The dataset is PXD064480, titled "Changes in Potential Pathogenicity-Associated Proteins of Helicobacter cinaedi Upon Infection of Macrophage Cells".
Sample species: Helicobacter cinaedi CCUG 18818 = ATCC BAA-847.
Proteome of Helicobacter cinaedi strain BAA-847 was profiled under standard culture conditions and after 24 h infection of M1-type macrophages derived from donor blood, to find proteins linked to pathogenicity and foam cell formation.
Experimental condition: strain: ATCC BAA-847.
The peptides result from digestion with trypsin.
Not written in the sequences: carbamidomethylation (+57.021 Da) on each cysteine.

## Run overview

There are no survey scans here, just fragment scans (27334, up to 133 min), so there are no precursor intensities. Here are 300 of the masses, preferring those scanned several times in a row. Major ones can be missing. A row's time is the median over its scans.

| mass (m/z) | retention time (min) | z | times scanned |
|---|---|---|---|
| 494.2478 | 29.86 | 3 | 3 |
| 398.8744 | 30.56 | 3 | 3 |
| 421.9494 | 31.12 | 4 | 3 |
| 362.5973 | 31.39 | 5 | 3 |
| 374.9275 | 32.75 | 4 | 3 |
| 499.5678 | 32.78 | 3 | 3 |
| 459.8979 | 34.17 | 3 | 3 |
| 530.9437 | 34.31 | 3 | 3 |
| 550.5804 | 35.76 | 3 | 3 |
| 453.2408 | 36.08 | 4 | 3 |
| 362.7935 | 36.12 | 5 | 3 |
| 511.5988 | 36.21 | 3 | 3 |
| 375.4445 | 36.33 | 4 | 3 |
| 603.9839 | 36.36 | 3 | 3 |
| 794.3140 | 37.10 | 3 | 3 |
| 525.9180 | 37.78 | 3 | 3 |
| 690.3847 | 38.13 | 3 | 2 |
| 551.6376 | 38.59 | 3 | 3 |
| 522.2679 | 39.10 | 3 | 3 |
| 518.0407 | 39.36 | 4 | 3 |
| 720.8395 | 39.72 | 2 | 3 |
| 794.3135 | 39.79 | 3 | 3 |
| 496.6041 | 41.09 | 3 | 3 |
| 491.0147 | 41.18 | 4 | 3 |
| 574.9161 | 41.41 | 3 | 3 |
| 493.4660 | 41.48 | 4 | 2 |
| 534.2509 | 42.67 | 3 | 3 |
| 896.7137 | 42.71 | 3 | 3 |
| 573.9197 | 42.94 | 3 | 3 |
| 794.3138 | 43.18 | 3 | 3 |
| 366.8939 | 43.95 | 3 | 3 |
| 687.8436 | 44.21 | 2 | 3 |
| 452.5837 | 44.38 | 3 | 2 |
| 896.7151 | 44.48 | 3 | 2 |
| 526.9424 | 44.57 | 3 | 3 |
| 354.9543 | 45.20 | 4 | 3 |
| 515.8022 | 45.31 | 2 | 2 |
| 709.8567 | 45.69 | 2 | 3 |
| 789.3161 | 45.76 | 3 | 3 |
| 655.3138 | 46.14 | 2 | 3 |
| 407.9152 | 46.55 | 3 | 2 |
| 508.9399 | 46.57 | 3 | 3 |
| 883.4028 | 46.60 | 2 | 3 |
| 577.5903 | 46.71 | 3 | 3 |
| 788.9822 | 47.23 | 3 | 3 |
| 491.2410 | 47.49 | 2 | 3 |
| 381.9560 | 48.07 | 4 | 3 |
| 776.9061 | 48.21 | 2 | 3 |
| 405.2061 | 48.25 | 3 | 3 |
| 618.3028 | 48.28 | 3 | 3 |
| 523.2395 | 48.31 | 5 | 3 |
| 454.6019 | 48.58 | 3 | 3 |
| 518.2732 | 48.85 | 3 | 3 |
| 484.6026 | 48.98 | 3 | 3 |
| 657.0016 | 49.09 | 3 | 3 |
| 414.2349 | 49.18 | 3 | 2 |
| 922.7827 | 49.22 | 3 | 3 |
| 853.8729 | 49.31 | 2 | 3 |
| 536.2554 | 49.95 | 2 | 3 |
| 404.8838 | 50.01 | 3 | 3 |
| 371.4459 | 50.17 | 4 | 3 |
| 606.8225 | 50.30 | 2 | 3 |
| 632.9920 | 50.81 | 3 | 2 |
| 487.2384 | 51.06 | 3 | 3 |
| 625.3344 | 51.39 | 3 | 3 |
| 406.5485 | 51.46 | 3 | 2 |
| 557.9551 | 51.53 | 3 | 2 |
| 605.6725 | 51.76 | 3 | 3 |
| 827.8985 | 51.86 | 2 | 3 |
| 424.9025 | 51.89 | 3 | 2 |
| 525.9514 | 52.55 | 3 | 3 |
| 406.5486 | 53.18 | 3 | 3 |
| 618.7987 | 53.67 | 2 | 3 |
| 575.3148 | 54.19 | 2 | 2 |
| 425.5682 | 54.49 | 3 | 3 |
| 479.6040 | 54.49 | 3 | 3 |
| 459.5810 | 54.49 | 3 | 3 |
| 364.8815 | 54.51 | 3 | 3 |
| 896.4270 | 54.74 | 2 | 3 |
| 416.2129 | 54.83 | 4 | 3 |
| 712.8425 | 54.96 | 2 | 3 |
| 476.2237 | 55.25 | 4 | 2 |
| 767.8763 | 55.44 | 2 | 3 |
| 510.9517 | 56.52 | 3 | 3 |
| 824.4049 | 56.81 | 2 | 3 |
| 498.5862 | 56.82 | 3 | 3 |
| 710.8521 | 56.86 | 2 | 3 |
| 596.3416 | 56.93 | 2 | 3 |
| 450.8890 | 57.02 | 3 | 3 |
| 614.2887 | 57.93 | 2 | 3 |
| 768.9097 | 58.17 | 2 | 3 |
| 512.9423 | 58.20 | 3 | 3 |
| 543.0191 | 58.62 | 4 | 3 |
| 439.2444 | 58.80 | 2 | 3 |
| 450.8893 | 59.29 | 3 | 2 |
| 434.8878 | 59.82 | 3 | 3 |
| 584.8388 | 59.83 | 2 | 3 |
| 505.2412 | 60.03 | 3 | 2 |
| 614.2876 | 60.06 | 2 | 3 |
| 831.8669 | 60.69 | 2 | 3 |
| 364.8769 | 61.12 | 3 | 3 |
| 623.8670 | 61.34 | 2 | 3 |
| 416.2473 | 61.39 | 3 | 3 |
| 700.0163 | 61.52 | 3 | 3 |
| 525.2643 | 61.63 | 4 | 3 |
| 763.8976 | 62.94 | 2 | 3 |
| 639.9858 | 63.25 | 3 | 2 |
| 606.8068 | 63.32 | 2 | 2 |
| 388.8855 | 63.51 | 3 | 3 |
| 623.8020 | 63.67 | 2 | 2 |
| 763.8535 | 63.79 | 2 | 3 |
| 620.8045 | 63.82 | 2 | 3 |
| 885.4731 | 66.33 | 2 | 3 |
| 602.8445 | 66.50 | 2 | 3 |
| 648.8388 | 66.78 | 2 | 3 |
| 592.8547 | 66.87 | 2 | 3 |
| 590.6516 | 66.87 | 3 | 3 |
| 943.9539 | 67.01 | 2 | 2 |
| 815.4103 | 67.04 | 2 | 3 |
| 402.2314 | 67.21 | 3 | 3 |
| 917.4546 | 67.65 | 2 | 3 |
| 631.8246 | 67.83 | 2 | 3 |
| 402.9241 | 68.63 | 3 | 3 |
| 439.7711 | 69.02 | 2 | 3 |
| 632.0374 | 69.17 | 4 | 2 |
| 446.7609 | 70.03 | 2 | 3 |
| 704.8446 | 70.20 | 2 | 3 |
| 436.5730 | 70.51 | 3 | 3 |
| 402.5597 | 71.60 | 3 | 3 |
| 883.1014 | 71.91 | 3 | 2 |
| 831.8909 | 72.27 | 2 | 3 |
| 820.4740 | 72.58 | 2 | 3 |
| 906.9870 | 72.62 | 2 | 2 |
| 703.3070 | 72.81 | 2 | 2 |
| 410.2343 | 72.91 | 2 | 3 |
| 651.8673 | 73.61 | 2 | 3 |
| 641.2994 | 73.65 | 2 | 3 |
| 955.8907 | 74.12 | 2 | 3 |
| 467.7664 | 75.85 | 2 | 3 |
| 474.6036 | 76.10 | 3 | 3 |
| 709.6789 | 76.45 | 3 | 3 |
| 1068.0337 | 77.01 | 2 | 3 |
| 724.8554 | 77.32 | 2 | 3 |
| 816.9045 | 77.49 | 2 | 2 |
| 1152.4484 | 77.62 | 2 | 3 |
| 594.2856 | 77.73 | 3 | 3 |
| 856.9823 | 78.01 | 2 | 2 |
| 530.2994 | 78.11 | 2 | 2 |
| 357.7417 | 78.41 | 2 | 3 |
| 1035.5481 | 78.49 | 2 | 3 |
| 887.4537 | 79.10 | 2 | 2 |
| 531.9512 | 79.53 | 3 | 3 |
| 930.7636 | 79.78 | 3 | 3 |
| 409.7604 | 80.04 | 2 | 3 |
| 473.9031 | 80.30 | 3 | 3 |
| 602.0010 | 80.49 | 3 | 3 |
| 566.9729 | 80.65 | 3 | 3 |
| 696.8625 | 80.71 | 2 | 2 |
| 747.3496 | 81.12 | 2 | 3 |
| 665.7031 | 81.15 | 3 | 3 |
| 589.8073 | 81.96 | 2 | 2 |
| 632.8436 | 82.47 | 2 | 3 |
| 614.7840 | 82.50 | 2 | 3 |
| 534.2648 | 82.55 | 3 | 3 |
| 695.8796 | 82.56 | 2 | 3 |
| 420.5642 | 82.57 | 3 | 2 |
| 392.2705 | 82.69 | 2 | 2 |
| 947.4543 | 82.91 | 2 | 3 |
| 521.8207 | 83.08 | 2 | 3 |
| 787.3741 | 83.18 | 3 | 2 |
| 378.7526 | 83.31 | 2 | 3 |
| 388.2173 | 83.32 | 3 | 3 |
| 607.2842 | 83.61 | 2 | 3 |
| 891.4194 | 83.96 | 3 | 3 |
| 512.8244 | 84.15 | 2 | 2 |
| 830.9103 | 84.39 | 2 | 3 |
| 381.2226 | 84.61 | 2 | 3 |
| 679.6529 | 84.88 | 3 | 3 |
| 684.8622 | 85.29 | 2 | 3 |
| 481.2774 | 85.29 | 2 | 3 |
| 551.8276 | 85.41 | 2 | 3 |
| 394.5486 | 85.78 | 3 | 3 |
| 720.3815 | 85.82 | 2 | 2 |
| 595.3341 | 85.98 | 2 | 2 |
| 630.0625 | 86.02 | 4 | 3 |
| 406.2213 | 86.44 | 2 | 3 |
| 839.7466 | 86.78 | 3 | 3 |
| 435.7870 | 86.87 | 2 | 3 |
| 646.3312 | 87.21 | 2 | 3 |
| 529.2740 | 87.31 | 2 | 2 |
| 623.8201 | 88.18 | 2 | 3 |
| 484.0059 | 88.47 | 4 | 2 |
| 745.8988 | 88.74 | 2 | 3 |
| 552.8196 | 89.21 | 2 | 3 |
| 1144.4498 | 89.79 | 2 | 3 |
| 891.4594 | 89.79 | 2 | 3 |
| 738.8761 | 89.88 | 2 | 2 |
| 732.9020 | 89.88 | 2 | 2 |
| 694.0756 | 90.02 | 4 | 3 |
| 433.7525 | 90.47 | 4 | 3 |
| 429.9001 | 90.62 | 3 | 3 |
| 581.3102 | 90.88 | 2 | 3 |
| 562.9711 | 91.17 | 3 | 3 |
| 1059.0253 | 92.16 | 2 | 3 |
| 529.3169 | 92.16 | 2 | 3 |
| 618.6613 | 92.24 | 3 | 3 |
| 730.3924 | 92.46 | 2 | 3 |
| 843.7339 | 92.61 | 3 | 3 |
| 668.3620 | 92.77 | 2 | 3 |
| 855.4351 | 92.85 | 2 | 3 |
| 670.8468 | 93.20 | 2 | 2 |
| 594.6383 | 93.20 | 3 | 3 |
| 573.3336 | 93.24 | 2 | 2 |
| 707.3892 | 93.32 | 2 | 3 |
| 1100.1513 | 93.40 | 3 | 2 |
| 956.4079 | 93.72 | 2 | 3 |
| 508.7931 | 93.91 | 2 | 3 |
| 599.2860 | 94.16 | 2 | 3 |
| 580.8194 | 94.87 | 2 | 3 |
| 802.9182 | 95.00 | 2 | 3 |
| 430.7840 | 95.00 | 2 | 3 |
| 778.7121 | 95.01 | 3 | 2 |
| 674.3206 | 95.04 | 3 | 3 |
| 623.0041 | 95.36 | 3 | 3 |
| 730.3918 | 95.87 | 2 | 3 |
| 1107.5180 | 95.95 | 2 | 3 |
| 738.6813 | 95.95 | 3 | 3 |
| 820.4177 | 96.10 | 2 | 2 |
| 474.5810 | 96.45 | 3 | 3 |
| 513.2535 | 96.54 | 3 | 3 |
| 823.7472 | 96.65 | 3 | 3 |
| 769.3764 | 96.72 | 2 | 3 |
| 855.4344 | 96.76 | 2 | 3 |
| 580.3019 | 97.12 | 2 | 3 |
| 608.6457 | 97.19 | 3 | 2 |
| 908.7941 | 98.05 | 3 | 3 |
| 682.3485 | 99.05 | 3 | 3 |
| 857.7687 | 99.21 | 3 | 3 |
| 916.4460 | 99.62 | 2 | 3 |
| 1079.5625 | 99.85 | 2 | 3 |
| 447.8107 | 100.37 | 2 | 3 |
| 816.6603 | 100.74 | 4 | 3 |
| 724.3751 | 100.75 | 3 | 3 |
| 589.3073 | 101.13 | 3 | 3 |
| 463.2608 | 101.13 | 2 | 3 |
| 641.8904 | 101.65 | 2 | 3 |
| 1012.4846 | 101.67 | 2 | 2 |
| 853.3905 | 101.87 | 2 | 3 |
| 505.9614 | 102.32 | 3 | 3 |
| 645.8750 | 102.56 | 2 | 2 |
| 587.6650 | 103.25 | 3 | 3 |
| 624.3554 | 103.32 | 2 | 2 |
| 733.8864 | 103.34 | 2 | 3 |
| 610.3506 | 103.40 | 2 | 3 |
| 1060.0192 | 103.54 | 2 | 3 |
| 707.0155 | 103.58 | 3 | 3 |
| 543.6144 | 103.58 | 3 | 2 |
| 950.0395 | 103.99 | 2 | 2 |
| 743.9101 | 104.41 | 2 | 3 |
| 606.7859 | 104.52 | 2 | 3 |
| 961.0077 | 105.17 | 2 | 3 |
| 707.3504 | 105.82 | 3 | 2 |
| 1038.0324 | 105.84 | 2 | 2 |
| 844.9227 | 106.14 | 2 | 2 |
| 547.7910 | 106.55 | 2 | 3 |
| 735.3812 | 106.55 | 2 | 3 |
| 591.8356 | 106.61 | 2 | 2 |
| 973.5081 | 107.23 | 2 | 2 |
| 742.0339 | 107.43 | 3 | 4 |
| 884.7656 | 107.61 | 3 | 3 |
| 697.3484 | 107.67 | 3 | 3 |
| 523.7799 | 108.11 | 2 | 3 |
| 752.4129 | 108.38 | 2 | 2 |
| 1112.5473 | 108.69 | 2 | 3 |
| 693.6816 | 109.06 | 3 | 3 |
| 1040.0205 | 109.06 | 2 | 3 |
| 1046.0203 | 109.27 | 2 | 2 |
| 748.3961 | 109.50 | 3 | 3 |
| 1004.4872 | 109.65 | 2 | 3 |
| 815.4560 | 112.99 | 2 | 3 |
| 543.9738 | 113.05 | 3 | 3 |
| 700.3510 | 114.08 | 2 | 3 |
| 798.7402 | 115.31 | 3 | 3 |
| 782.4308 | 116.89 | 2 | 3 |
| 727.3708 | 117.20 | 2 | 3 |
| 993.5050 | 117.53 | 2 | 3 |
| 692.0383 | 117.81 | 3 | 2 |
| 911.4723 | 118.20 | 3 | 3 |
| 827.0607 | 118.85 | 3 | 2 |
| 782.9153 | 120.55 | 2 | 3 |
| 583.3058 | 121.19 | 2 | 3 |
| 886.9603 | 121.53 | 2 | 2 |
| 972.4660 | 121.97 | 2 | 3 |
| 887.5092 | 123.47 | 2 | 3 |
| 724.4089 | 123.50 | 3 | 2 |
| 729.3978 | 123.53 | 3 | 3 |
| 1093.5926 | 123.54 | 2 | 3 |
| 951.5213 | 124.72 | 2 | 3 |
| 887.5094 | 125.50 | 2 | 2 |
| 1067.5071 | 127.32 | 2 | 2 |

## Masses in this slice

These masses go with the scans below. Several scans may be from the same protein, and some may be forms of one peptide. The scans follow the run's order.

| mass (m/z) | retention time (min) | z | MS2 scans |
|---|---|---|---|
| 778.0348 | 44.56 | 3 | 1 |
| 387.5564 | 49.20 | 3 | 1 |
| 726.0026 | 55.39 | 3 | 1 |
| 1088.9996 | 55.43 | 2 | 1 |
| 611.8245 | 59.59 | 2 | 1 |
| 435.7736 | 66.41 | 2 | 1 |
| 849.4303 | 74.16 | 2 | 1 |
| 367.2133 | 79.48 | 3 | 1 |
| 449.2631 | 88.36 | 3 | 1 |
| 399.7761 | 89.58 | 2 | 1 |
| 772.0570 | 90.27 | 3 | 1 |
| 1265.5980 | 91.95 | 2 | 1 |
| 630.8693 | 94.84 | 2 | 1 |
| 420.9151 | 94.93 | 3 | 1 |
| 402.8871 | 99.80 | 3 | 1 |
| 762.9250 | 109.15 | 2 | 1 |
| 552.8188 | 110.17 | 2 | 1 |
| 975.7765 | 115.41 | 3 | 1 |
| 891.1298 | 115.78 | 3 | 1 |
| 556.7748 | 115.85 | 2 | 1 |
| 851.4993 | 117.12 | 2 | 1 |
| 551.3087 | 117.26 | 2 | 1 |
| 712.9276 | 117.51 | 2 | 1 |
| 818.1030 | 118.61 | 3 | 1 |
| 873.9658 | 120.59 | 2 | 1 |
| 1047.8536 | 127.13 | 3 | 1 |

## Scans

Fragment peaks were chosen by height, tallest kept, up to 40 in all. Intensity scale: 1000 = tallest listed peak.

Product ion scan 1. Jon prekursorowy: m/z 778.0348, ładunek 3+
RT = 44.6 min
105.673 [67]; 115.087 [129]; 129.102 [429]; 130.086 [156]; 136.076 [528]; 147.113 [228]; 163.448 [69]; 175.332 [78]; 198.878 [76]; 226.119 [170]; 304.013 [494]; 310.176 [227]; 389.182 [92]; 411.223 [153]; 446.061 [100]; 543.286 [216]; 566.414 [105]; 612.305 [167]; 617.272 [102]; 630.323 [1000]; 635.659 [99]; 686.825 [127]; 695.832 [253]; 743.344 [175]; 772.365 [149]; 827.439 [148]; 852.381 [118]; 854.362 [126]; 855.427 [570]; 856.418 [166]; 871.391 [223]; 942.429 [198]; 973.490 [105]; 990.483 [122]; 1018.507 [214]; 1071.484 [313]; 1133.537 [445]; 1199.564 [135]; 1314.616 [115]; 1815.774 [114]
Interpretation: RDISASPQYDKEAQCTATYK (very high, 99%)
Annotated peaks:
| m/z | ion |
|---|---|
| 129.102 | y1-H2O |
| 130.086 | y1-NH3 |
| 136.076 | imm(Y) |
| 147.113 | y1 |
| 226.119 | int(PQ) |
| 310.176 | y2 |
| 389.182 | int(PQY) |
| 411.223 | y3 |
| 543.286 | b5 |
| 612.305 | b6-H2O |
| 630.323 | b6 |
| 686.825 | b12-H2O^2 |
| 695.832 | b12^2 |
| 743.344 | y6 |
| 772.365 | precursor-NH3^3 |
| 827.439 | a8 |
| 854.362 | y7-NH3 |
| 855.427 | b8 |
| 871.391 | y7 |
| 942.429 | y8 |
| 1018.507 | b9 |
| 1071.484 | y9 |
| 1133.537 | b10 |
| 1199.564 | y10 |
| 1314.616 | y11 |

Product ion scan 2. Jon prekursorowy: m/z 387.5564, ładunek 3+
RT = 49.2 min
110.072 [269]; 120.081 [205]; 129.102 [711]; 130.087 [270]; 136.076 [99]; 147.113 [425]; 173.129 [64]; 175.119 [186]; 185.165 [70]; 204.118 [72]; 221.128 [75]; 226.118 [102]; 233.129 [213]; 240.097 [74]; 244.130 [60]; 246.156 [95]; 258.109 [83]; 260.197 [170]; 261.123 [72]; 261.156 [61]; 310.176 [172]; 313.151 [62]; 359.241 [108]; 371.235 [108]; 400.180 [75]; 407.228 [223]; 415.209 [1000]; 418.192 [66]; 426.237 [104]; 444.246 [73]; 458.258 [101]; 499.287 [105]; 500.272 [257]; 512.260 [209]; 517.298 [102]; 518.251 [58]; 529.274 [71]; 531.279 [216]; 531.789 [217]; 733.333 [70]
Interpretation: SDKISIQEIK (very high, 99%)
Annotated peaks:
| m/z | ion |
|---|---|
| 129.102 | y1-H2O |
| 130.087 | y1-NH3 |
| 147.113 | y1 |
| 260.197 | y2 |
| 313.151 | b3-H2O |
| 426.237 | b4-H2O |
| 444.246 | b4 |
| 499.287 | y4-H2O |
| 500.272 | y4-NH3 |
| 517.298 | y4 |
| 531.279 | b5 |

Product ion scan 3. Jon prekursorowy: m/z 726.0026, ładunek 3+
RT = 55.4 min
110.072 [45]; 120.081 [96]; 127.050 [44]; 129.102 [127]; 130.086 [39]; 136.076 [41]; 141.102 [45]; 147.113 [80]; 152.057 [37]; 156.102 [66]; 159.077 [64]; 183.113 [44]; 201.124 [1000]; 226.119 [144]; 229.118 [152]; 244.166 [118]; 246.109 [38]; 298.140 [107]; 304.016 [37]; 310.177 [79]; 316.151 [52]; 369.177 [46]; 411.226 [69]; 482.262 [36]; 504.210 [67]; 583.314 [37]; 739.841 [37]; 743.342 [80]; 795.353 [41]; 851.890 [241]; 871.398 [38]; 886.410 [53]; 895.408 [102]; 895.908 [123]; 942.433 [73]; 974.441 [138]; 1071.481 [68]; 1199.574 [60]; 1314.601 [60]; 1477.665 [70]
Compared with scan 1, this peptide measures about 156.10 Da lighter. Shared peaks include that scan's y2, y3, y6, y7, y8, y9, y10 and y11.
Interpretation: DISASPQYDKEAQCTATYK (very high, 99%)
Annotated peaks:
| m/z | ion |
|---|---|
| 129.102 | y1-H2O |
| 130.086 | y1-NH3 |
| 136.076 | imm(Y) |
| 147.113 | y1 |
| 159.077 | int(SA) |
| 201.124 | a2 |
| 226.119 | int(PQ) |
| 229.118 | b2 |
| 246.109 | int(SAS) |
| 298.140 | b3-H2O |
| 310.177 | y2 |
| 316.151 | b3 |
| 369.177 | b4-H2O |
| 411.226 | y3 |
| 482.262 | y4 |
| 504.210 | int(PQYD) |
| 583.314 | y5 |
| 743.342 | y6 |
| 851.890 | y14^2 |
| 871.398 | y7 |
| 886.410 | y15-H2O^2 |
| 895.408 | y15^2 |
| 895.908 | y15^2+i |
| 942.433 | y8 |
| 974.441 | y17^2 |
| 1071.481 | y9 |
| 1199.574 | y10 |
| 1314.601 | y11 |
| 1477.665 | y12 |

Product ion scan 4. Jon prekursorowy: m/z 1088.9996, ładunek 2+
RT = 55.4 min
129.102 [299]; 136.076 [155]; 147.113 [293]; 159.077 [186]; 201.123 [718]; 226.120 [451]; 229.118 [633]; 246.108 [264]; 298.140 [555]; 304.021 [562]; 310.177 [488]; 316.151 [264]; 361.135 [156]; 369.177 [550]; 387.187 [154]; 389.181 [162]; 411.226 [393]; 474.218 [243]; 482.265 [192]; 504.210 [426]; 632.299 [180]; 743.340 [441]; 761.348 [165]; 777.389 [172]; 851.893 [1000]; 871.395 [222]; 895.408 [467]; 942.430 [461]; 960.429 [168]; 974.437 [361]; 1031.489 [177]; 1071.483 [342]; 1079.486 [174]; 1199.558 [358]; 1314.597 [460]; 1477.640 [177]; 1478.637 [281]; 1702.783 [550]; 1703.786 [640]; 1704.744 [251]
Interpretation: DISASPQYDKEAQCTATYK at M+1 (very high, 99%)
Annotated peaks:
| m/z | ion |
|---|---|
| 129.102 | y1-H2O |
| 136.076 | imm(Y) |
| 147.113 | y1 |
| 159.077 | int(SA) |
| 201.123 | a2 |
| 226.120 | int(PQ) |
| 229.118 | b2 |
| 246.108 | int(SAS) |
| 298.140 | b3-H2O |
| 310.177 | y2 |
| 316.151 | b3 |
| 369.177 | b4-H2O |
| 387.187 | b4 |
| 389.181 | int(PQY) |
| 411.226 | y3 |
| 474.218 | b5 |
| 482.265 | y4 |
| 504.210 | int(PQYD) |
| 632.299 | int(PQYDK) |
| 743.340 | y6 |
| 761.348 | int(PQYDKE) |
| 851.893 | y14^2 |
| 871.395 | y7 |
| 895.408 | y15^2 |
| 942.430 | y8 |
| 974.437 | y17^2 |
| 1071.483 | y9 |
| 1079.486 | precursor-H2O^2 |
| 1199.558 | y10 |
| 1314.597 | y11 |
| 1477.640 | y12 |
| 1478.637 | y12+i |
| 1702.783 | y14 |
| 1703.786 | y14+i |

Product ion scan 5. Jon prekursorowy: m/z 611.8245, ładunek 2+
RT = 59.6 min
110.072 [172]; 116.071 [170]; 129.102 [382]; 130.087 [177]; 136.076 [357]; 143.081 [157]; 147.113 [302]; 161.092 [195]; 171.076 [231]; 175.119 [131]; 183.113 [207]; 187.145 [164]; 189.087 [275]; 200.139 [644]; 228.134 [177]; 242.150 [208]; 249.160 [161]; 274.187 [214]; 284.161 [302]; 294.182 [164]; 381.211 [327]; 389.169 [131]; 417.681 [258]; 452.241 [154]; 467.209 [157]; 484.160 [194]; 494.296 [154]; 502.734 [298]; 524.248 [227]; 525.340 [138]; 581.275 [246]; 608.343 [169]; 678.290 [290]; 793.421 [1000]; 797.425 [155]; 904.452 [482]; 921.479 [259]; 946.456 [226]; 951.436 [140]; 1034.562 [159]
Interpretation: STLQGQNLSFK (very high, 99%)
Annotated peaks:
| m/z | ion |
|---|---|
| 129.102 | y1-H2O |
| 130.087 | y1-NH3 |
| 147.113 | y1 |
| 161.092 | a2 |
| 171.076 | b2-H2O |
| 189.087 | b2 |
| 200.139 | int(NL-CO) |
| 228.134 | int(NL) |
| 242.150 | int(LQ) |
| 284.161 | b3-H2O |
| 294.182 | y2 |
| 381.211 | y3 |
| 452.241 | y8-H2O^2 |
| 494.296 | y4 |
| 608.343 | y5 |
| 793.421 | y7 |
| 904.452 | y8-NH3 |
| 921.479 | y8 |
| 1034.562 | y9 |

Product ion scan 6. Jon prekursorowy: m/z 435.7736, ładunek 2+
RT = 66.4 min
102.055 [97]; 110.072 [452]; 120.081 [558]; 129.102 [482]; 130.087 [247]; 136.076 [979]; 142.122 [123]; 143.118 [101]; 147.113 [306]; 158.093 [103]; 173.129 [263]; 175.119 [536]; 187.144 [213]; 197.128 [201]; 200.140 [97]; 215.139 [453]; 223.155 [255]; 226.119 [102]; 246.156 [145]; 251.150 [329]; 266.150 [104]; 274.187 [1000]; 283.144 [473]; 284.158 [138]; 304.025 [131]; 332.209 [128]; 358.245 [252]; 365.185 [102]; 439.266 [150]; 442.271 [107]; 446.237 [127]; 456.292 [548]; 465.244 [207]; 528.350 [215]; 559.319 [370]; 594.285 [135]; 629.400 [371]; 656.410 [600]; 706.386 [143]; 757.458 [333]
Interpretation: ITSIPALR (high, 90%)
Annotated peaks:
| m/z | ion |
|---|---|
| 158.093 | y1-NH3 |
| 175.119 | y1 |
| 187.144 | a2 |
| 197.128 | b2-H2O |
| 215.139 | b2 |
| 284.158 | b3-H2O |
| 439.266 | y4-NH3 |
| 456.292 | y4 |
| 656.410 | y6 |
| 757.458 | y7 |

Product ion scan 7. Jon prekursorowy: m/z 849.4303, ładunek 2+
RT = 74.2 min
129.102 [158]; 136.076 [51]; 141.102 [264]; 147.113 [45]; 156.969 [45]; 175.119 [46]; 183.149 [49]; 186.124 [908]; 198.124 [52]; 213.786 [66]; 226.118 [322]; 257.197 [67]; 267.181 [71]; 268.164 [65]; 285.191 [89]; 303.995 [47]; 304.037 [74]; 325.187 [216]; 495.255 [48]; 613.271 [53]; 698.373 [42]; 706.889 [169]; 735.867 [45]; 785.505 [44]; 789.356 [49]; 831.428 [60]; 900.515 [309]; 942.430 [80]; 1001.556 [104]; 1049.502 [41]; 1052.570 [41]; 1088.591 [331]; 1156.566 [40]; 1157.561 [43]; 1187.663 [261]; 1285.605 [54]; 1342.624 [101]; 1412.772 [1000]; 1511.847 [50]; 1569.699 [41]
Interpretation: LNKGETITLDMSGYR (high, 90%)
Annotated peaks:
| m/z | ion |
|---|---|
| 136.076 | imm(Y) |
| 175.119 | y1 |
| 613.271 | y5 |
| 735.867 | y13^2 |
| 942.430 | y8 |
| 1156.566 | y10 |
| 1157.561 | y10+i |
| 1285.605 | y11 |
| 1342.624 | y12 |

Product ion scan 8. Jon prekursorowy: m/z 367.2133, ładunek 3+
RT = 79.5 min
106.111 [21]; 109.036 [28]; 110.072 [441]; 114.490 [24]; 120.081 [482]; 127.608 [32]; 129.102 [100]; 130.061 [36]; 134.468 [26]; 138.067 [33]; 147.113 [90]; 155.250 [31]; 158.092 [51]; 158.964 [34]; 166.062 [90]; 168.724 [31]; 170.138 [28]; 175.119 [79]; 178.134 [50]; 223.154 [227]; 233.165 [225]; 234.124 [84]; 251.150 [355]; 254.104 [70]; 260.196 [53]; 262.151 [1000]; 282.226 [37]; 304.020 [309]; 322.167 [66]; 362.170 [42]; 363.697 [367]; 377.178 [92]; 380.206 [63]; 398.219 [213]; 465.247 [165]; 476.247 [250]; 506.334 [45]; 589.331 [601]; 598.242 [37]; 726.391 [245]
Interpretation: LFLHLVDSR (very high, 99%)
Annotated peaks:
| m/z | ion |
|---|---|
| 110.072 | imm(H) |
| 120.081 | imm(F) |
| 158.092 | y1-NH3 |
| 175.119 | y1 |
| 223.154 | int(LH-CO) |
| 233.165 | a2 |
| 251.150 | int(LH) |
| 262.151 | y2 |
| 363.697 | y6^2 |
| 377.178 | y3 |
| 398.219 | int(FLH) |
| 465.247 | int(HLVD) |
| 476.247 | y4 |
| 589.331 | y5 |
| 726.391 | y6 |

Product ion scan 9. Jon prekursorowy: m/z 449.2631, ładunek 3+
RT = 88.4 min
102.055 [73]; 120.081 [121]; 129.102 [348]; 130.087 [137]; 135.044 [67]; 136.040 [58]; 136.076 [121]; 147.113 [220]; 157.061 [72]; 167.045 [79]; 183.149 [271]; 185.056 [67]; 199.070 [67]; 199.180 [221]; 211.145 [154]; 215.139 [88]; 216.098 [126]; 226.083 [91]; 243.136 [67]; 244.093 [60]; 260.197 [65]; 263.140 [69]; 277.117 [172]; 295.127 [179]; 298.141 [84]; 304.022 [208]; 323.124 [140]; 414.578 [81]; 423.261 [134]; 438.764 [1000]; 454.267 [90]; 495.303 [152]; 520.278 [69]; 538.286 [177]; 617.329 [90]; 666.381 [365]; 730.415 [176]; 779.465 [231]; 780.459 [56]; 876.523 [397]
Interpretation: NEIIPIKDYLK (very high, 99%)
Annotated peaks:
| m/z | ion |
|---|---|
| 102.055 | imm(E) |
| 129.102 | y1-H2O |
| 130.087 | y1-NH3 |
| 136.076 | imm(Y) |
| 147.113 | y1 |
| 183.149 | int(IP-CO) |
| 211.145 | int(IP) |
| 215.139 | int(EI-CO) |
| 216.098 | a2 |
| 226.083 | b2-H2O |
| 243.136 | int(EI) |
| 244.093 | b2 |
| 260.197 | y2 |
| 423.261 | y3 |
| 438.764 | y7^2 |
| 454.267 | int(PIKD) |
| 495.303 | y8^2 |
| 520.278 | y4-H2O |
| 538.286 | y4 |
| 617.329 | int(PIKDY) |
| 666.381 | y5 |
| 730.415 | int(PIKDYL) |
| 779.465 | y6 |
| 876.523 | y7 |

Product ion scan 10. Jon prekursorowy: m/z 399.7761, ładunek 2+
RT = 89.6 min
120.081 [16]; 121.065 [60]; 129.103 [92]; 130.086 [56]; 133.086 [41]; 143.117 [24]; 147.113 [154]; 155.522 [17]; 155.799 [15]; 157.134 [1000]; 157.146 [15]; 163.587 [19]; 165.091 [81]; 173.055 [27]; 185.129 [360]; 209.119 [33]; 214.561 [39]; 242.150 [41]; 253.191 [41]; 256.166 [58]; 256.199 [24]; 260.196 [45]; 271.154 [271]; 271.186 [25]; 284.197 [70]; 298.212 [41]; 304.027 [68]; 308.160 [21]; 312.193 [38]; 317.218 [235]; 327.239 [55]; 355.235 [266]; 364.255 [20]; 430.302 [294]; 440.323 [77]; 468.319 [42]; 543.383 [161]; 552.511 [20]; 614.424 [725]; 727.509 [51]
Interpretation: ALAILGIK (very high, 99%)
Annotated peaks:
| m/z | ion |
|---|---|
| 129.103 | y1-H2O |
| 130.086 | y1-NH3 |
| 147.113 | y1 |
| 157.134 | a2 |
| 185.129 | b2 |
| 256.166 | b3 |
| 260.196 | y2 |
| 284.197 | int(ILG) |
| 298.212 | int(LAI) |
| 317.218 | y3 |
| 355.235 | int(AILG) |
| 364.255 | y7^2 |
| 430.302 | y4 |
| 543.383 | y5 |
| 614.424 | y6 |
| 727.509 | y7 |

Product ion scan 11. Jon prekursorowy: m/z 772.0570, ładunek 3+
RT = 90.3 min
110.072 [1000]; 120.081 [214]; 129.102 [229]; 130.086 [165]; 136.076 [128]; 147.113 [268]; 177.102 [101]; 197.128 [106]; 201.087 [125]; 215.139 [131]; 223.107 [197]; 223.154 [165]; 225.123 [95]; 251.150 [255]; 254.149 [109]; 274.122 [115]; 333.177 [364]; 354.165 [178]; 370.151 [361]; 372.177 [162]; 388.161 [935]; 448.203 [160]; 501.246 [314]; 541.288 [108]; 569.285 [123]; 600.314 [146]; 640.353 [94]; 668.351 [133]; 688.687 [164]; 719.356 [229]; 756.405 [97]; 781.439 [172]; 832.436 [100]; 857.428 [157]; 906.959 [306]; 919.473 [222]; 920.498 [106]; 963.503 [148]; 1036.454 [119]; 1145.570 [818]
Interpretation: SYHLVGVQFHPESIGTIDGEK at M+1 (very high, 99%)
Annotated peaks:
| m/z | ion |
|---|---|
| 110.072 | imm(H) |
| 120.081 | imm(F) |
| 129.102 | y1-H2O |
| 130.086 | y1-NH3 |
| 136.076 | imm(Y) |
| 147.113 | y1 |
| 197.128 | int(TI-H2O) |
| 215.139 | int(TI) |
| 223.107 | a2 |
| 223.154 | int(HL-CO) |
| 251.150 | int(HL) |
| 333.177 | y3 |
| 370.151 | b3-H2O |
| 388.161 | b3 |
| 448.203 | y4 |
| 501.246 | b4 |
| 600.314 | b5 |
| 719.356 | y7 |
| 756.405 | b7 |
| 832.436 | y8 |
| 857.428 | y16^2 |
| 906.959 | y17^2 |
| 919.473 | y9 |
| 963.503 | y18^2 |
| 1145.570 | y11 |

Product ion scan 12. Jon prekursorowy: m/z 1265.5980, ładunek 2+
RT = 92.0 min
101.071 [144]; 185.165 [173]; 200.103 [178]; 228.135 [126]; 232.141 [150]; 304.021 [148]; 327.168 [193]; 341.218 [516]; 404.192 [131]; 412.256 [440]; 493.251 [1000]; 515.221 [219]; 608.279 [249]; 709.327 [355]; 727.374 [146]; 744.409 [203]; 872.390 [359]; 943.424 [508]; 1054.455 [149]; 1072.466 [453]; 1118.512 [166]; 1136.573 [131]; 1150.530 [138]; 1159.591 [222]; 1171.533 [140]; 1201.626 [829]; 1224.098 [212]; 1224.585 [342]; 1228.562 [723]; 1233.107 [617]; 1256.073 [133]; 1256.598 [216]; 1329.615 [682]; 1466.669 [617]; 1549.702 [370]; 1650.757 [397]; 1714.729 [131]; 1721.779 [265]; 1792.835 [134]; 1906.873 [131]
Interpretation: unassigned

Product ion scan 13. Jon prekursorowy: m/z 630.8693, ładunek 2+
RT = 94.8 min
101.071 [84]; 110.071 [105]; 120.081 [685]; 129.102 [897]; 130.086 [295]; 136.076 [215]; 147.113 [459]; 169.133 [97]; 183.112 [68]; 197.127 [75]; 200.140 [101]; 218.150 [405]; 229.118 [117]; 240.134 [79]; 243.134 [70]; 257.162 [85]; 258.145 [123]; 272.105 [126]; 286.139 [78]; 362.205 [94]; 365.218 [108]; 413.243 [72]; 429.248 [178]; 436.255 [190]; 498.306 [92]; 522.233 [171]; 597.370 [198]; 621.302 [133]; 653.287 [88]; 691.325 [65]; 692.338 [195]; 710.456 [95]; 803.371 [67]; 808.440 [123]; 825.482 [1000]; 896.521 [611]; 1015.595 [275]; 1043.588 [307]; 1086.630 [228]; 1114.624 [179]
Interpretation: RVLEVLDAFAK (very high, 99%)
Annotated peaks:
| m/z | ion |
|---|---|
| 120.081 | imm(F) |
| 129.102 | y1-H2O |
| 130.086 | y1-NH3 |
| 147.113 | y1 |
| 200.140 | y2-H2O |
| 218.150 | y2 |
| 229.118 | int(EV) |
| 243.134 | int(LE) |
| 365.218 | y3 |
| 413.243 | b7^2 |
| 436.255 | y4 |
| 498.306 | b4 |
| 597.370 | b5 |
| 710.456 | b6 |
| 825.482 | b7 |
| 896.521 | b8 |
| 1015.595 | a9 |
| 1043.588 | b9 |
| 1086.630 | a10 |
| 1114.624 | b10 |

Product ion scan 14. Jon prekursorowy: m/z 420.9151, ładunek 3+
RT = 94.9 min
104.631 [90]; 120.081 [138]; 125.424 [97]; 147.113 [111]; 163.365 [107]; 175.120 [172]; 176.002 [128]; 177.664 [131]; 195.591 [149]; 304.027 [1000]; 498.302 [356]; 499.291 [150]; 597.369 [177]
Same neutral mass as scan 13, in a different charge state and at about the same time. The peaks in common include scan 13's b4, b5 and y1.
Interpretation: RVLEVLDAFAK (high, 90%)
Annotated peaks:
| m/z | ion |
|---|---|
| 120.081 | imm(F) |
| 147.113 | y1 |
| 498.302 | b4 |
| 597.369 | b5 |

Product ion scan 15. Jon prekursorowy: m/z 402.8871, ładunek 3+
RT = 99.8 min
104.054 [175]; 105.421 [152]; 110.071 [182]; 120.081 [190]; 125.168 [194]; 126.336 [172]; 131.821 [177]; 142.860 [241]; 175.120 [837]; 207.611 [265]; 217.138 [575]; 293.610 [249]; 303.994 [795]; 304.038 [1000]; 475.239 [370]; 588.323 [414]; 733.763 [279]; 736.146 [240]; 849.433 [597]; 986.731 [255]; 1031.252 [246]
Interpretation: MLLNFLHYR (high, 85%)
Annotated peaks:
| m/z | ion |
|---|---|
| 104.054 | imm(M) |
| 110.071 | imm(H) |
| 120.081 | imm(F) |
| 175.120 | y1 |
| 217.138 | a2 |
| 475.239 | y3 |
| 588.323 | y4 |
| 849.433 | y6 |

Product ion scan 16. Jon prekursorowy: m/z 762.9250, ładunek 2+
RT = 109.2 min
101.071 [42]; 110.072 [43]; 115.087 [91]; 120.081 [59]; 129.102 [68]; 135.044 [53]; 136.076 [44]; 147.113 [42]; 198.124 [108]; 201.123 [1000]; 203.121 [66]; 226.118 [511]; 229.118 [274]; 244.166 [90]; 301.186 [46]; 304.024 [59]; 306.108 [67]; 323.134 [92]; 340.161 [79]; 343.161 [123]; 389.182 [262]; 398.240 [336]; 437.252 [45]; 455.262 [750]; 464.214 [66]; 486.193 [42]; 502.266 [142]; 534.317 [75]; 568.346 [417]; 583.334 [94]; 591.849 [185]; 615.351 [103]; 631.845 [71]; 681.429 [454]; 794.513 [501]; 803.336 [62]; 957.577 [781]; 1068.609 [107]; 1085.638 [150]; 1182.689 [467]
Interpretation: DINPQYIIIGPGPK (very high, 99%)
Annotated peaks:
| m/z | ion |
|---|---|
| 101.071 | imm(Q) |
| 129.102 | y1-H2O |
| 136.076 | imm(Y) |
| 147.113 | y1 |
| 198.124 | int(PQ-CO) |
| 201.123 | a2 |
| 226.118 | int(PQ) |
| 229.118 | b2 |
| 244.166 | y2 |
| 301.186 | y3 |
| 340.161 | int(NPQ) |
| 343.161 | b3 |
| 389.182 | int(PQY) |
| 398.240 | y4 |
| 455.262 | y5 |
| 502.266 | int(PQYI) |
| 568.346 | y6 |
| 583.334 | y11-NH3^2 |
| 591.849 | y11^2 |
| 615.351 | int(PQYII) |
| 681.429 | y7 |
| 794.513 | y8 |
| 957.577 | y9 |
| 1068.609 | y10-NH3 |
| 1085.638 | y10 |
| 1182.689 | y11 |

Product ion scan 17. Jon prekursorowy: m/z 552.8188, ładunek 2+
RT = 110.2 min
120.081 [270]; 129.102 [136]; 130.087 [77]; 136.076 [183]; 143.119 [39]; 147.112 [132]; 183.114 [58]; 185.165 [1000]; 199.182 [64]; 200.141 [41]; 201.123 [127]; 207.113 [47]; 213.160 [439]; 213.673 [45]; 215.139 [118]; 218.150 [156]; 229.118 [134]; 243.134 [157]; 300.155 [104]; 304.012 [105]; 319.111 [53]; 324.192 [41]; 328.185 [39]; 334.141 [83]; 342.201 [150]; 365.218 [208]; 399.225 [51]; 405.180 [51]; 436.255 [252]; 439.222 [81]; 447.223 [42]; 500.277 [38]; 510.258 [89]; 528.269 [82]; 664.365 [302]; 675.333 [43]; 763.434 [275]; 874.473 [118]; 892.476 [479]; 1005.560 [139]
Compared with scan 13, the neutral mass is about 156.10 Da lighter. The peaks in common include scan 13's y1, y2, y3 and y4. Shifted by that mass: scan 13's b4 to 342.201 (b3 here).
Interpretation: VLEVLDAFAK (very high, 99%)
Annotated peaks:
| m/z | ion |
|---|---|
| 120.081 | imm(F) |
| 129.102 | y1-H2O |
| 130.087 | y1-NH3 |
| 147.112 | y1 |
| 185.165 | a2 |
| 200.141 | y2-H2O |
| 201.123 | y2-NH3 |
| 213.160 | b2 |
| 215.139 | int(LE-CO) |
| 218.150 | y2 |
| 229.118 | int(EV) |
| 243.134 | int(LE) |
| 300.155 | int(LDA) |
| 324.192 | b3-H2O |
| 328.185 | int(VLD) |
| 334.141 | int(DAF) |
| 342.201 | b3 |
| 365.218 | y3 |
| 399.225 | int(VLDA) |
| 405.180 | int(DAFA) |
| 436.255 | y4 |
| 447.223 | int(LDAF) |
| 664.365 | y6 |
| 763.434 | y7 |
| 874.473 | y8-H2O |
| 892.476 | y8 |
| 1005.560 | y9 |

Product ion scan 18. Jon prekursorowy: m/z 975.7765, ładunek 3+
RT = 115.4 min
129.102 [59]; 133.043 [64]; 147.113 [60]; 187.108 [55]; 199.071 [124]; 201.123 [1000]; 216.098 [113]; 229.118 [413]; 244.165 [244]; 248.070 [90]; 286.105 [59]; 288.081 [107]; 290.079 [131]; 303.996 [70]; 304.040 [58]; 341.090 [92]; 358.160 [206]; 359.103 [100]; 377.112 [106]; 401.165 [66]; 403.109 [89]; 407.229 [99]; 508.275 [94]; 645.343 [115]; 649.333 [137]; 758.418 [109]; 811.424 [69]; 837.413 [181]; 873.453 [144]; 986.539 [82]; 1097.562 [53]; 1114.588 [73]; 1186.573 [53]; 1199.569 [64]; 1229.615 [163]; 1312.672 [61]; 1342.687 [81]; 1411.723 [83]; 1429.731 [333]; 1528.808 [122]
Interpretation: DIESCEFDN[Deamidated]GDIVSLDQIDLHTYPK at M+1 (high, 90%)
Annotated peaks:
| m/z | ion |
|---|---|
| 129.102 | y1-H2O |
| 133.043 | imm(C(cam)) |
| 147.113 | y1 |
| 187.108 | int(VS) |
| 201.123 | a2 |
| 229.118 | b2 |
| 244.165 | y2 |
| 248.070 | int(SC) |
| 288.081 | int(DN[Deamidated]G) |
| 290.079 | int(CE) |
| 358.160 | b3 |
| 359.103 | int(ESC-H2O) |
| 377.112 | int(ESC) |
| 401.165 | int(N[Deamidated]GDI) |
| 403.109 | int(DN[Deamidated]GD) |
| 407.229 | y3 |
| 508.275 | y4 |
| 758.418 | y6 |
| 873.453 | y7 |
| 986.539 | y8 |
| 1097.562 | y9-NH3 |
| 1114.588 | y9 |
| 1229.615 | y10 |
| 1342.687 | y11 |
| 1411.723 | y12-H2O |
| 1429.731 | y12 |
| 1528.808 | y13 |

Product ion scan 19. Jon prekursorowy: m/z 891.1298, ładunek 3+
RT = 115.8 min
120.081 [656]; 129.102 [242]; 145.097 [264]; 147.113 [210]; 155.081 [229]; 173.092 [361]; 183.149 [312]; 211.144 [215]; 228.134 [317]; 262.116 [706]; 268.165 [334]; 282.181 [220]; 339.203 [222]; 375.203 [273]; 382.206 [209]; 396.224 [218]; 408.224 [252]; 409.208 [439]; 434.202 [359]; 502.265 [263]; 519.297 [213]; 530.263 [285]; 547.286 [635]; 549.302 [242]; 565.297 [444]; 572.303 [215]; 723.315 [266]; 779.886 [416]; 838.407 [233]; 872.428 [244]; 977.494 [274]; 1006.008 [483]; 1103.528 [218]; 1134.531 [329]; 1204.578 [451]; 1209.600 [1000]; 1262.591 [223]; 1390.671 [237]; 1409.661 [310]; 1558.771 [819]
Interpretation: TAFNLIGPLANPASVTHQCIGVFDK at M+1 (very high, 99%)
Annotated peaks:
| m/z | ion |
|---|---|
| 120.081 | imm(F) |
| 129.102 | y1-H2O |
| 145.097 | a2 |
| 147.113 | y1 |
| 155.081 | b2-H2O |
| 173.092 | b2 |
| 183.149 | int(PL-CO) |
| 211.144 | int(PL) |
| 228.134 | int(NL) |
| 262.116 | int(FN) |
| 268.165 | int(IGP) |
| 282.181 | int(PLA) |
| 339.203 | int(GPLA) |
| 375.203 | int(FNL) |
| 396.224 | int(PLAN) |
| 409.208 | y3 |
| 434.202 | b4 |
| 530.263 | b5-NH3 |
| 547.286 | b5 |
| 565.297 | y5 |
| 779.886 | y14^2 |
| 838.407 | y7 |
| 872.428 | y16^2 |
| 977.494 | y18^2 |
| 1006.008 | y19^2 |
| 1103.528 | y9 |
| 1204.578 | y10 |
| 1390.671 | y12 |
| 1558.771 | y14 |

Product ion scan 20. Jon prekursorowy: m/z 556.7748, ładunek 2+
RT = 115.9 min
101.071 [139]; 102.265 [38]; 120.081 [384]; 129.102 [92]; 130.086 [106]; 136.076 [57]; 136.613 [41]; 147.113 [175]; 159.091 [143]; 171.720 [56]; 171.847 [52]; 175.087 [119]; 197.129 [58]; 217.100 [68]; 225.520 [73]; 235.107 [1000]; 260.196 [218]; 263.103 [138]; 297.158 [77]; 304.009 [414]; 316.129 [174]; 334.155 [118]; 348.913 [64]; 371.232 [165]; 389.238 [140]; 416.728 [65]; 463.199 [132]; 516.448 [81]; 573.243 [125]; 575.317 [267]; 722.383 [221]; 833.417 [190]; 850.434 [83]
Interpretation: DFQFWELK (very high, 99%)
Annotated peaks:
| m/z | ion |
|---|---|
| 101.071 | imm(Q) |
| 120.081 | imm(F) |
| 129.102 | y1-H2O |
| 130.086 | y1-NH3 |
| 147.113 | y1 |
| 159.091 | imm(W) |
| 235.107 | a2 |
| 260.196 | y2 |
| 263.103 | b2 |
| 316.129 | int(WE) |
| 334.155 | int(FW) |
| 371.232 | y3-H2O |
| 389.238 | y3 |
| 463.199 | int(FWE) |
| 575.317 | y4 |
| 722.383 | y5 |
| 833.417 | y6-NH3 |
| 850.434 | y6 |

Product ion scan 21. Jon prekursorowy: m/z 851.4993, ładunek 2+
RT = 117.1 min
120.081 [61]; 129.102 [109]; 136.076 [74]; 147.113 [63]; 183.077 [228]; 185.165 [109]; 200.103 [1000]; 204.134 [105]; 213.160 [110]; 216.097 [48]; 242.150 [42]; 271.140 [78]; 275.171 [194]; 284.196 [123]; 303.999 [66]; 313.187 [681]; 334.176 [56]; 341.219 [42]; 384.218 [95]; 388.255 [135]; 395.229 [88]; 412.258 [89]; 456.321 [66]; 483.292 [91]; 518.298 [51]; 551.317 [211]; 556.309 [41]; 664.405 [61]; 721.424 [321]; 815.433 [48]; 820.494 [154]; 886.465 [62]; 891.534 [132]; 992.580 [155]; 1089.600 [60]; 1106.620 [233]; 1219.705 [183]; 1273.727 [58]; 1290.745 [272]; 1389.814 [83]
Interpretation: AQLVALNTAVGLYLAGK (very high, 99%)
Annotated peaks:
| m/z | ion |
|---|---|
| 129.102 | y1-H2O |
| 136.076 | imm(Y) |
| 147.113 | y1 |
| 183.077 | b2-NH3 |
| 185.165 | int(LV-CO) |
| 200.103 | b2 |
| 204.134 | y2 |
| 213.160 | int(LV) |
| 216.097 | int(NT) |
| 242.150 | int(QL) |
| 275.171 | y3 |
| 284.196 | int(LVA) |
| 313.187 | b3 |
| 334.176 | int(GLY) |
| 341.219 | int(QLV) |
| 388.255 | y4 |
| 395.229 | b4-NH3 |
| 412.258 | b4 |
| 483.292 | b5 |
| 551.317 | y5 |
| 664.405 | y6 |
| 721.424 | y7 |
| 820.494 | y8 |
| 891.534 | y9 |
| 992.580 | y10 |
| 1089.600 | y11-NH3 |
| 1106.620 | y11 |
| 1219.705 | y12 |
| 1273.727 | y13-NH3 |
| 1290.745 | y13 |
| 1389.814 | y14 |

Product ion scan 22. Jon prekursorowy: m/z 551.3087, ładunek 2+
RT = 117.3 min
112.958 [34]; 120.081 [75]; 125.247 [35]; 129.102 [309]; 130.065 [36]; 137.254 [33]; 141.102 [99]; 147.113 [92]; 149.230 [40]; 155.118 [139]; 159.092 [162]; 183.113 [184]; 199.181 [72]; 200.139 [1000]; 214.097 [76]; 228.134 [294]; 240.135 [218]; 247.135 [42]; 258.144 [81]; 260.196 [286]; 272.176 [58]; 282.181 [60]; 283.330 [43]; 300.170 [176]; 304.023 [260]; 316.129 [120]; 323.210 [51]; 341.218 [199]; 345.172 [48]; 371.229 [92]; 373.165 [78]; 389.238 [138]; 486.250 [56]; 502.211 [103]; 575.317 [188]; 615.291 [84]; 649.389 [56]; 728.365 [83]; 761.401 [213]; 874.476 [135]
Interpretation: NLLWWEKL (very high, 99%)
Annotated peaks:
| m/z | ion |
|---|---|
| 159.092 | imm(W) |
| 200.139 | a2 |
| 228.134 | b2 |
| 240.135 | int(EK-H2O) |
| 258.144 | int(EK) |
| 260.196 | y2 |
| 272.176 | int(LW-CO) |
| 300.170 | int(LW) |
| 316.129 | int(WE) |
| 323.210 | b3-H2O |
| 341.218 | b3 |
| 345.172 | int(WW-CO) |
| 371.229 | y3-H2O |
| 373.165 | int(WW) |
| 389.238 | y3 |
| 486.250 | int(LWW) |
| 502.211 | int(WWE) |
| 575.317 | y4 |
| 615.291 | int(LWWE) |
| 761.401 | y5 |
| 874.476 | y6 |

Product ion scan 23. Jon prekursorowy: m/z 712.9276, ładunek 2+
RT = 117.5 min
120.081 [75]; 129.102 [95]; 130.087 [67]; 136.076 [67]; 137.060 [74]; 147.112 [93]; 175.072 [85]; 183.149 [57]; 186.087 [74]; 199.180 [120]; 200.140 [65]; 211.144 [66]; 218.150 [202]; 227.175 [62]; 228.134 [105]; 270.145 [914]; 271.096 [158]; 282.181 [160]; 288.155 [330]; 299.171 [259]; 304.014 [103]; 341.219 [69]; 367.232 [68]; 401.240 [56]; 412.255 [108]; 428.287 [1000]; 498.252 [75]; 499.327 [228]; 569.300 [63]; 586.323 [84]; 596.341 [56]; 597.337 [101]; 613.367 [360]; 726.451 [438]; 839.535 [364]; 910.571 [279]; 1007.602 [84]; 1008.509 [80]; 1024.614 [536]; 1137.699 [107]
Interpretation: SSLINALLNAPLAK (very high, 99%)
Annotated peaks:
| m/z | ion |
|---|---|
| 129.102 | y1-H2O |
| 130.087 | y1-NH3 |
| 147.112 | y1 |
| 175.072 | b2 |
| 183.149 | int(PL-CO) |
| 186.087 | int(NA) |
| 199.180 | int(LI-CO) |
| 200.140 | y2-H2O |
| 211.144 | int(PL) |
| 218.150 | y2 |
| 227.175 | int(LI) |
| 228.134 | int(IN) |
| 270.145 | b3-H2O |
| 282.181 | int(APL) |
| 288.155 | b3 |
| 299.171 | int(INA) |
| 341.219 | int(LIN) |
| 401.240 | b4 |
| 412.255 | int(LINA) |
| 428.287 | y4 |
| 498.252 | b5-NH3 |
| 499.327 | y5 |
| 586.323 | b6 |
| 596.341 | y6-NH3 |
| 613.367 | y6 |
| 726.451 | y7 |
| 839.535 | y8 |
| 910.571 | y9 |
| 1024.614 | y10 |
| 1137.699 | y11 |

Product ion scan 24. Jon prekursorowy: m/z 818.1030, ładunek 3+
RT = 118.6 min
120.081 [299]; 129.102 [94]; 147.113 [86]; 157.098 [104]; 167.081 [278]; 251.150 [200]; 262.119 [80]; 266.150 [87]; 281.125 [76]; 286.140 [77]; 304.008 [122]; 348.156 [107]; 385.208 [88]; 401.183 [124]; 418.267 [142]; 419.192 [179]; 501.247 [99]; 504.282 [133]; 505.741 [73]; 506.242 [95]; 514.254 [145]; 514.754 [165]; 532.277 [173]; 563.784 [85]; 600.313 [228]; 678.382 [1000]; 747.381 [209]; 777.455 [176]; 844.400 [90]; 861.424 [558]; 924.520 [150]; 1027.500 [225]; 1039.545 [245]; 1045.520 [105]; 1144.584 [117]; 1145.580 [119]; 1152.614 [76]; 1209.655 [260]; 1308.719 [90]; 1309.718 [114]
Interpretation: IHSYVFNPSVVGLDFVPYSALK (very high, 99%)
Annotated peaks:
| m/z | ion |
|---|---|
| 120.081 | imm(F) |
| 129.102 | y1-H2O |
| 147.113 | y1 |
| 157.098 | int(VG) |
| 251.150 | b2 |
| 262.119 | int(FN) |
| 286.140 | int(GLD) |
| 348.156 | int(PYS) |
| 385.208 | int(VGLD) |
| 418.267 | y4 |
| 419.192 | int(PYSA) |
| 501.247 | b4 |
| 514.254 | b9-H2O^2 |
| 514.754 | b9-H2O^2+i |
| 532.277 | int(PYSAL) |
| 563.784 | b10-H2O^2 |
| 600.313 | b5 |
| 678.382 | y6 |
| 747.381 | b6 |
| 777.455 | y7 |
| 844.400 | b7-NH3 |
| 861.424 | b7 |
| 924.520 | y8 |
| 1027.500 | b9-H2O |
| 1039.545 | y9 |
| 1045.520 | b9 |
| 1144.584 | b10 |
| 1145.580 | b10+i |
| 1209.655 | y11 |
| 1308.719 | y12 |
| 1309.718 | y12+i |

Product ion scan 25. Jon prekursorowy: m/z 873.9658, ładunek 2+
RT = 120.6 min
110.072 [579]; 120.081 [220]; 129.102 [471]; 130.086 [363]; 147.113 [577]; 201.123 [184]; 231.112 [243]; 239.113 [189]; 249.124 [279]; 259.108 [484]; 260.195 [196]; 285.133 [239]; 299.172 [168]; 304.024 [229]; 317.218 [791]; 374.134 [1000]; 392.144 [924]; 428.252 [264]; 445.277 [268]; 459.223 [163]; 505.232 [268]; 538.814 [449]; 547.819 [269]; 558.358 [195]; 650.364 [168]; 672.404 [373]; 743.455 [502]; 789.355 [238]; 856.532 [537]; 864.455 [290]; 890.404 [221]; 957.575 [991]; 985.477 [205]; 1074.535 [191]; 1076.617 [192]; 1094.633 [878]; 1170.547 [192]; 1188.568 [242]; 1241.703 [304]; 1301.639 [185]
Interpretation: EFDLFHTLANLQGLK at M+1 (very high, 99%)
Annotated peaks:
| m/z | ion |
|---|---|
| 110.072 | imm(H) |
| 120.081 | imm(F) |
| 129.102 | y1-H2O |
| 130.086 | y1-NH3 |
| 147.113 | y1 |
| 239.113 | int(HT) |
| 249.124 | a2 |
| 259.108 | b2-H2O |
| 260.195 | y2 |
| 285.133 | int(FH) |
| 299.172 | int(LAN) |
| 317.218 | y3 |
| 374.134 | b3-H2O |
| 392.144 | b3 |
| 428.252 | y4-NH3 |
| 445.277 | y4 |
| 505.232 | b4 |
| 538.814 | y10-H2O^2 |
| 547.819 | y10^2 |
| 558.358 | y5 |
| 672.404 | y6 |
| 789.355 | b6 |
| 856.532 | y8 |
| 864.455 | precursor-H2O^2 |
| 890.404 | b7 |
| 957.575 | y9 |
| 985.477 | b8-H2O |
| 1074.535 | b9 |
| 1076.617 | y10-H2O |
| 1094.633 | y10 |
| 1170.547 | b10-H2O |
| 1188.568 | b10 |
| 1241.703 | y11 |
| 1301.639 | b11 |

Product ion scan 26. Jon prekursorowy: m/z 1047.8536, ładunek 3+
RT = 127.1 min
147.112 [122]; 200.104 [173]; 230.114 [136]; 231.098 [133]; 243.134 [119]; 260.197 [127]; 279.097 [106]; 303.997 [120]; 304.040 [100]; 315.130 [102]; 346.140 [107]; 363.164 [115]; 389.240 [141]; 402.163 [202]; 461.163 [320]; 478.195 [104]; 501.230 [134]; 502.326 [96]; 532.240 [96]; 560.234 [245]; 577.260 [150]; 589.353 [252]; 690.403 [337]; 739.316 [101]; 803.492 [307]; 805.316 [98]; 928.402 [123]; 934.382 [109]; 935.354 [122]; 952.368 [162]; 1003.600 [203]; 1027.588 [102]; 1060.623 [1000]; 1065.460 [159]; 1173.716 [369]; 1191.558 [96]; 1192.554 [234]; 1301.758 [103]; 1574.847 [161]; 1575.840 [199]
Interpretation: QAYDVMDEITEGNVSDAQIGSILTSLEIK at M+2 (very high, 98%)
Annotated peaks:
| m/z | ion |
|---|---|
| 147.112 | y1 |
| 200.104 | b2 |
| 231.098 | int(TE) |
| 243.134 | int(EI) |
| 260.197 | y2 |
| 279.097 | int(YD) |
| 315.130 | int(DAQ) |
| 346.140 | b3-NH3 |
| 363.164 | b3 |
| 389.240 | y3 |
| 402.163 | int(TEGN) |
| 461.163 | b4-NH3 |
| 478.195 | b4 |
| 502.326 | y4 |
| 560.234 | b5-NH3 |
| 577.260 | b5 |
| 589.353 | y5 |
| 690.403 | y6 |
| 803.492 | y7 |
| 805.316 | b7-H2O |
| 935.354 | b8-NH3 |
| 952.368 | b8 |
| 1003.600 | y9 |
| 1060.623 | y10 |
| 1065.460 | b9 |
| 1173.716 | y11 |
| 1301.758 | y12 |
| 1574.847 | y15 |
| 1575.840 | y15+i |

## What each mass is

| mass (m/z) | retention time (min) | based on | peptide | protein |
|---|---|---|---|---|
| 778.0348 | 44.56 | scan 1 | RDISASPQYDKEAQCTATYK | Adenine-specific DNA methylase (A0AAI8MLA1) |
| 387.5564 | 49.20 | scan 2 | SDKISIQEIK | trpD |
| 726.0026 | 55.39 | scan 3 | DISASPQYDKEAQCTATYK | Adenine-specific DNA methylase (A0AAI8MLA1) |
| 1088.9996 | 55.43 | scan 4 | DISASPQYDKEAQCTATYK at M+1 | Adenine-specific DNA methylase (A0AAI8MLA1) |
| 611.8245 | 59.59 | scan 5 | STLQGQNLSFK | trpD |
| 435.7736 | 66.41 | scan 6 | ITSIPALR | engB |
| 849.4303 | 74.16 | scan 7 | LNKGETITLDMSGYR | Adenine-specific DNA methylase (A0AAI8MLA1) |
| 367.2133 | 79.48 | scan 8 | LFLHLVDSR | engB |
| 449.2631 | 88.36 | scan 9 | NEIIPIKDYLK | trpD |
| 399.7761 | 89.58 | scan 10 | ALAILGIK | trpD |
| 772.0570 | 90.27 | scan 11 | SYHLVGVQFHPESIGTIDGEK at M+1 | trpD |
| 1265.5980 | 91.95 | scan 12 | unlabelled | - |
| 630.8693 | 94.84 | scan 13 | RVLEVLDAFAK | trpD |
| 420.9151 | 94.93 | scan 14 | RVLEVLDAFAK | trpD |
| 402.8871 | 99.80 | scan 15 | MLLNFLHYR | trpD |
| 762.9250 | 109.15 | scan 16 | DINPQYIIIGPGPK | trpD |
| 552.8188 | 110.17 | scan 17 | VLEVLDAFAK | trpD |
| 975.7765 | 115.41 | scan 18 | DIESCEFDN[Deamidated]GDIVSLDQIDLHTYPK at M+1 | Adenine-specific DNA methylase (A0AAI8MLA1) |
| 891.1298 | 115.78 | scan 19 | TAFNLIGPLANPASVTHQCIGVFDK at M+1 | trpD |
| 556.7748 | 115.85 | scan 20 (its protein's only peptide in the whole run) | DFQFWELK | Type VI secretion system amidase effector protein Tae4 (A0AAI8MNI6) (rests on one peptide) |
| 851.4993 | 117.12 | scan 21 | AQLVALNTAVGLYLAGK | trpD |
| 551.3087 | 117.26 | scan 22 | NLLWWEKL | Adenine-specific DNA methylase (A0AAI8MLA1) |
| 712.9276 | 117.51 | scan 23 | SSLINALLNAPLAK | engB |
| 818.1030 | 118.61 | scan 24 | IHSYVFNPSVVGLDFVPYSALK | trpD |
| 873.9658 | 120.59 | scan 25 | EFDLFHTLANLQGLK at M+1 | Adenine-specific DNA methylase (A0AAI8MLA1) |
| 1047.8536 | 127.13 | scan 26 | QAYDVMDEITEGNVSDAQIGSILTSLEIK at M+2 | trpD |

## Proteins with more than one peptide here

- Scans 1, 3, 4, 7, 18, 22 and 25: 6 peptides of Adenine-specific DNA methylase (HCBAA847_0061, A0AAI8MLA1). These scans cover residues 909-928, 958-972, 974-988, 998-1022 and 1025-1032 of its 1032 residues.
- Scans 2, 5, 9, 10, 11, 13, 14, 15, 16, 17, 19, 21, 24 and 26: 13 peptides of Anthranilate phosphoribosyltransferase (trpD, A0AAI8MMU8). These scans cover residues 31-54, 159-239, 367-391, 400-407, 437-458, 485-501 and 520-530 of its 534 residues.
- Scans 6, 8 and 23: 3 peptides of Probable GTP-binding protein EngB (engB, A0AAI8MPJ9). These scans cover residues 58-71, 135-143 and 213-220 of its 234 residues.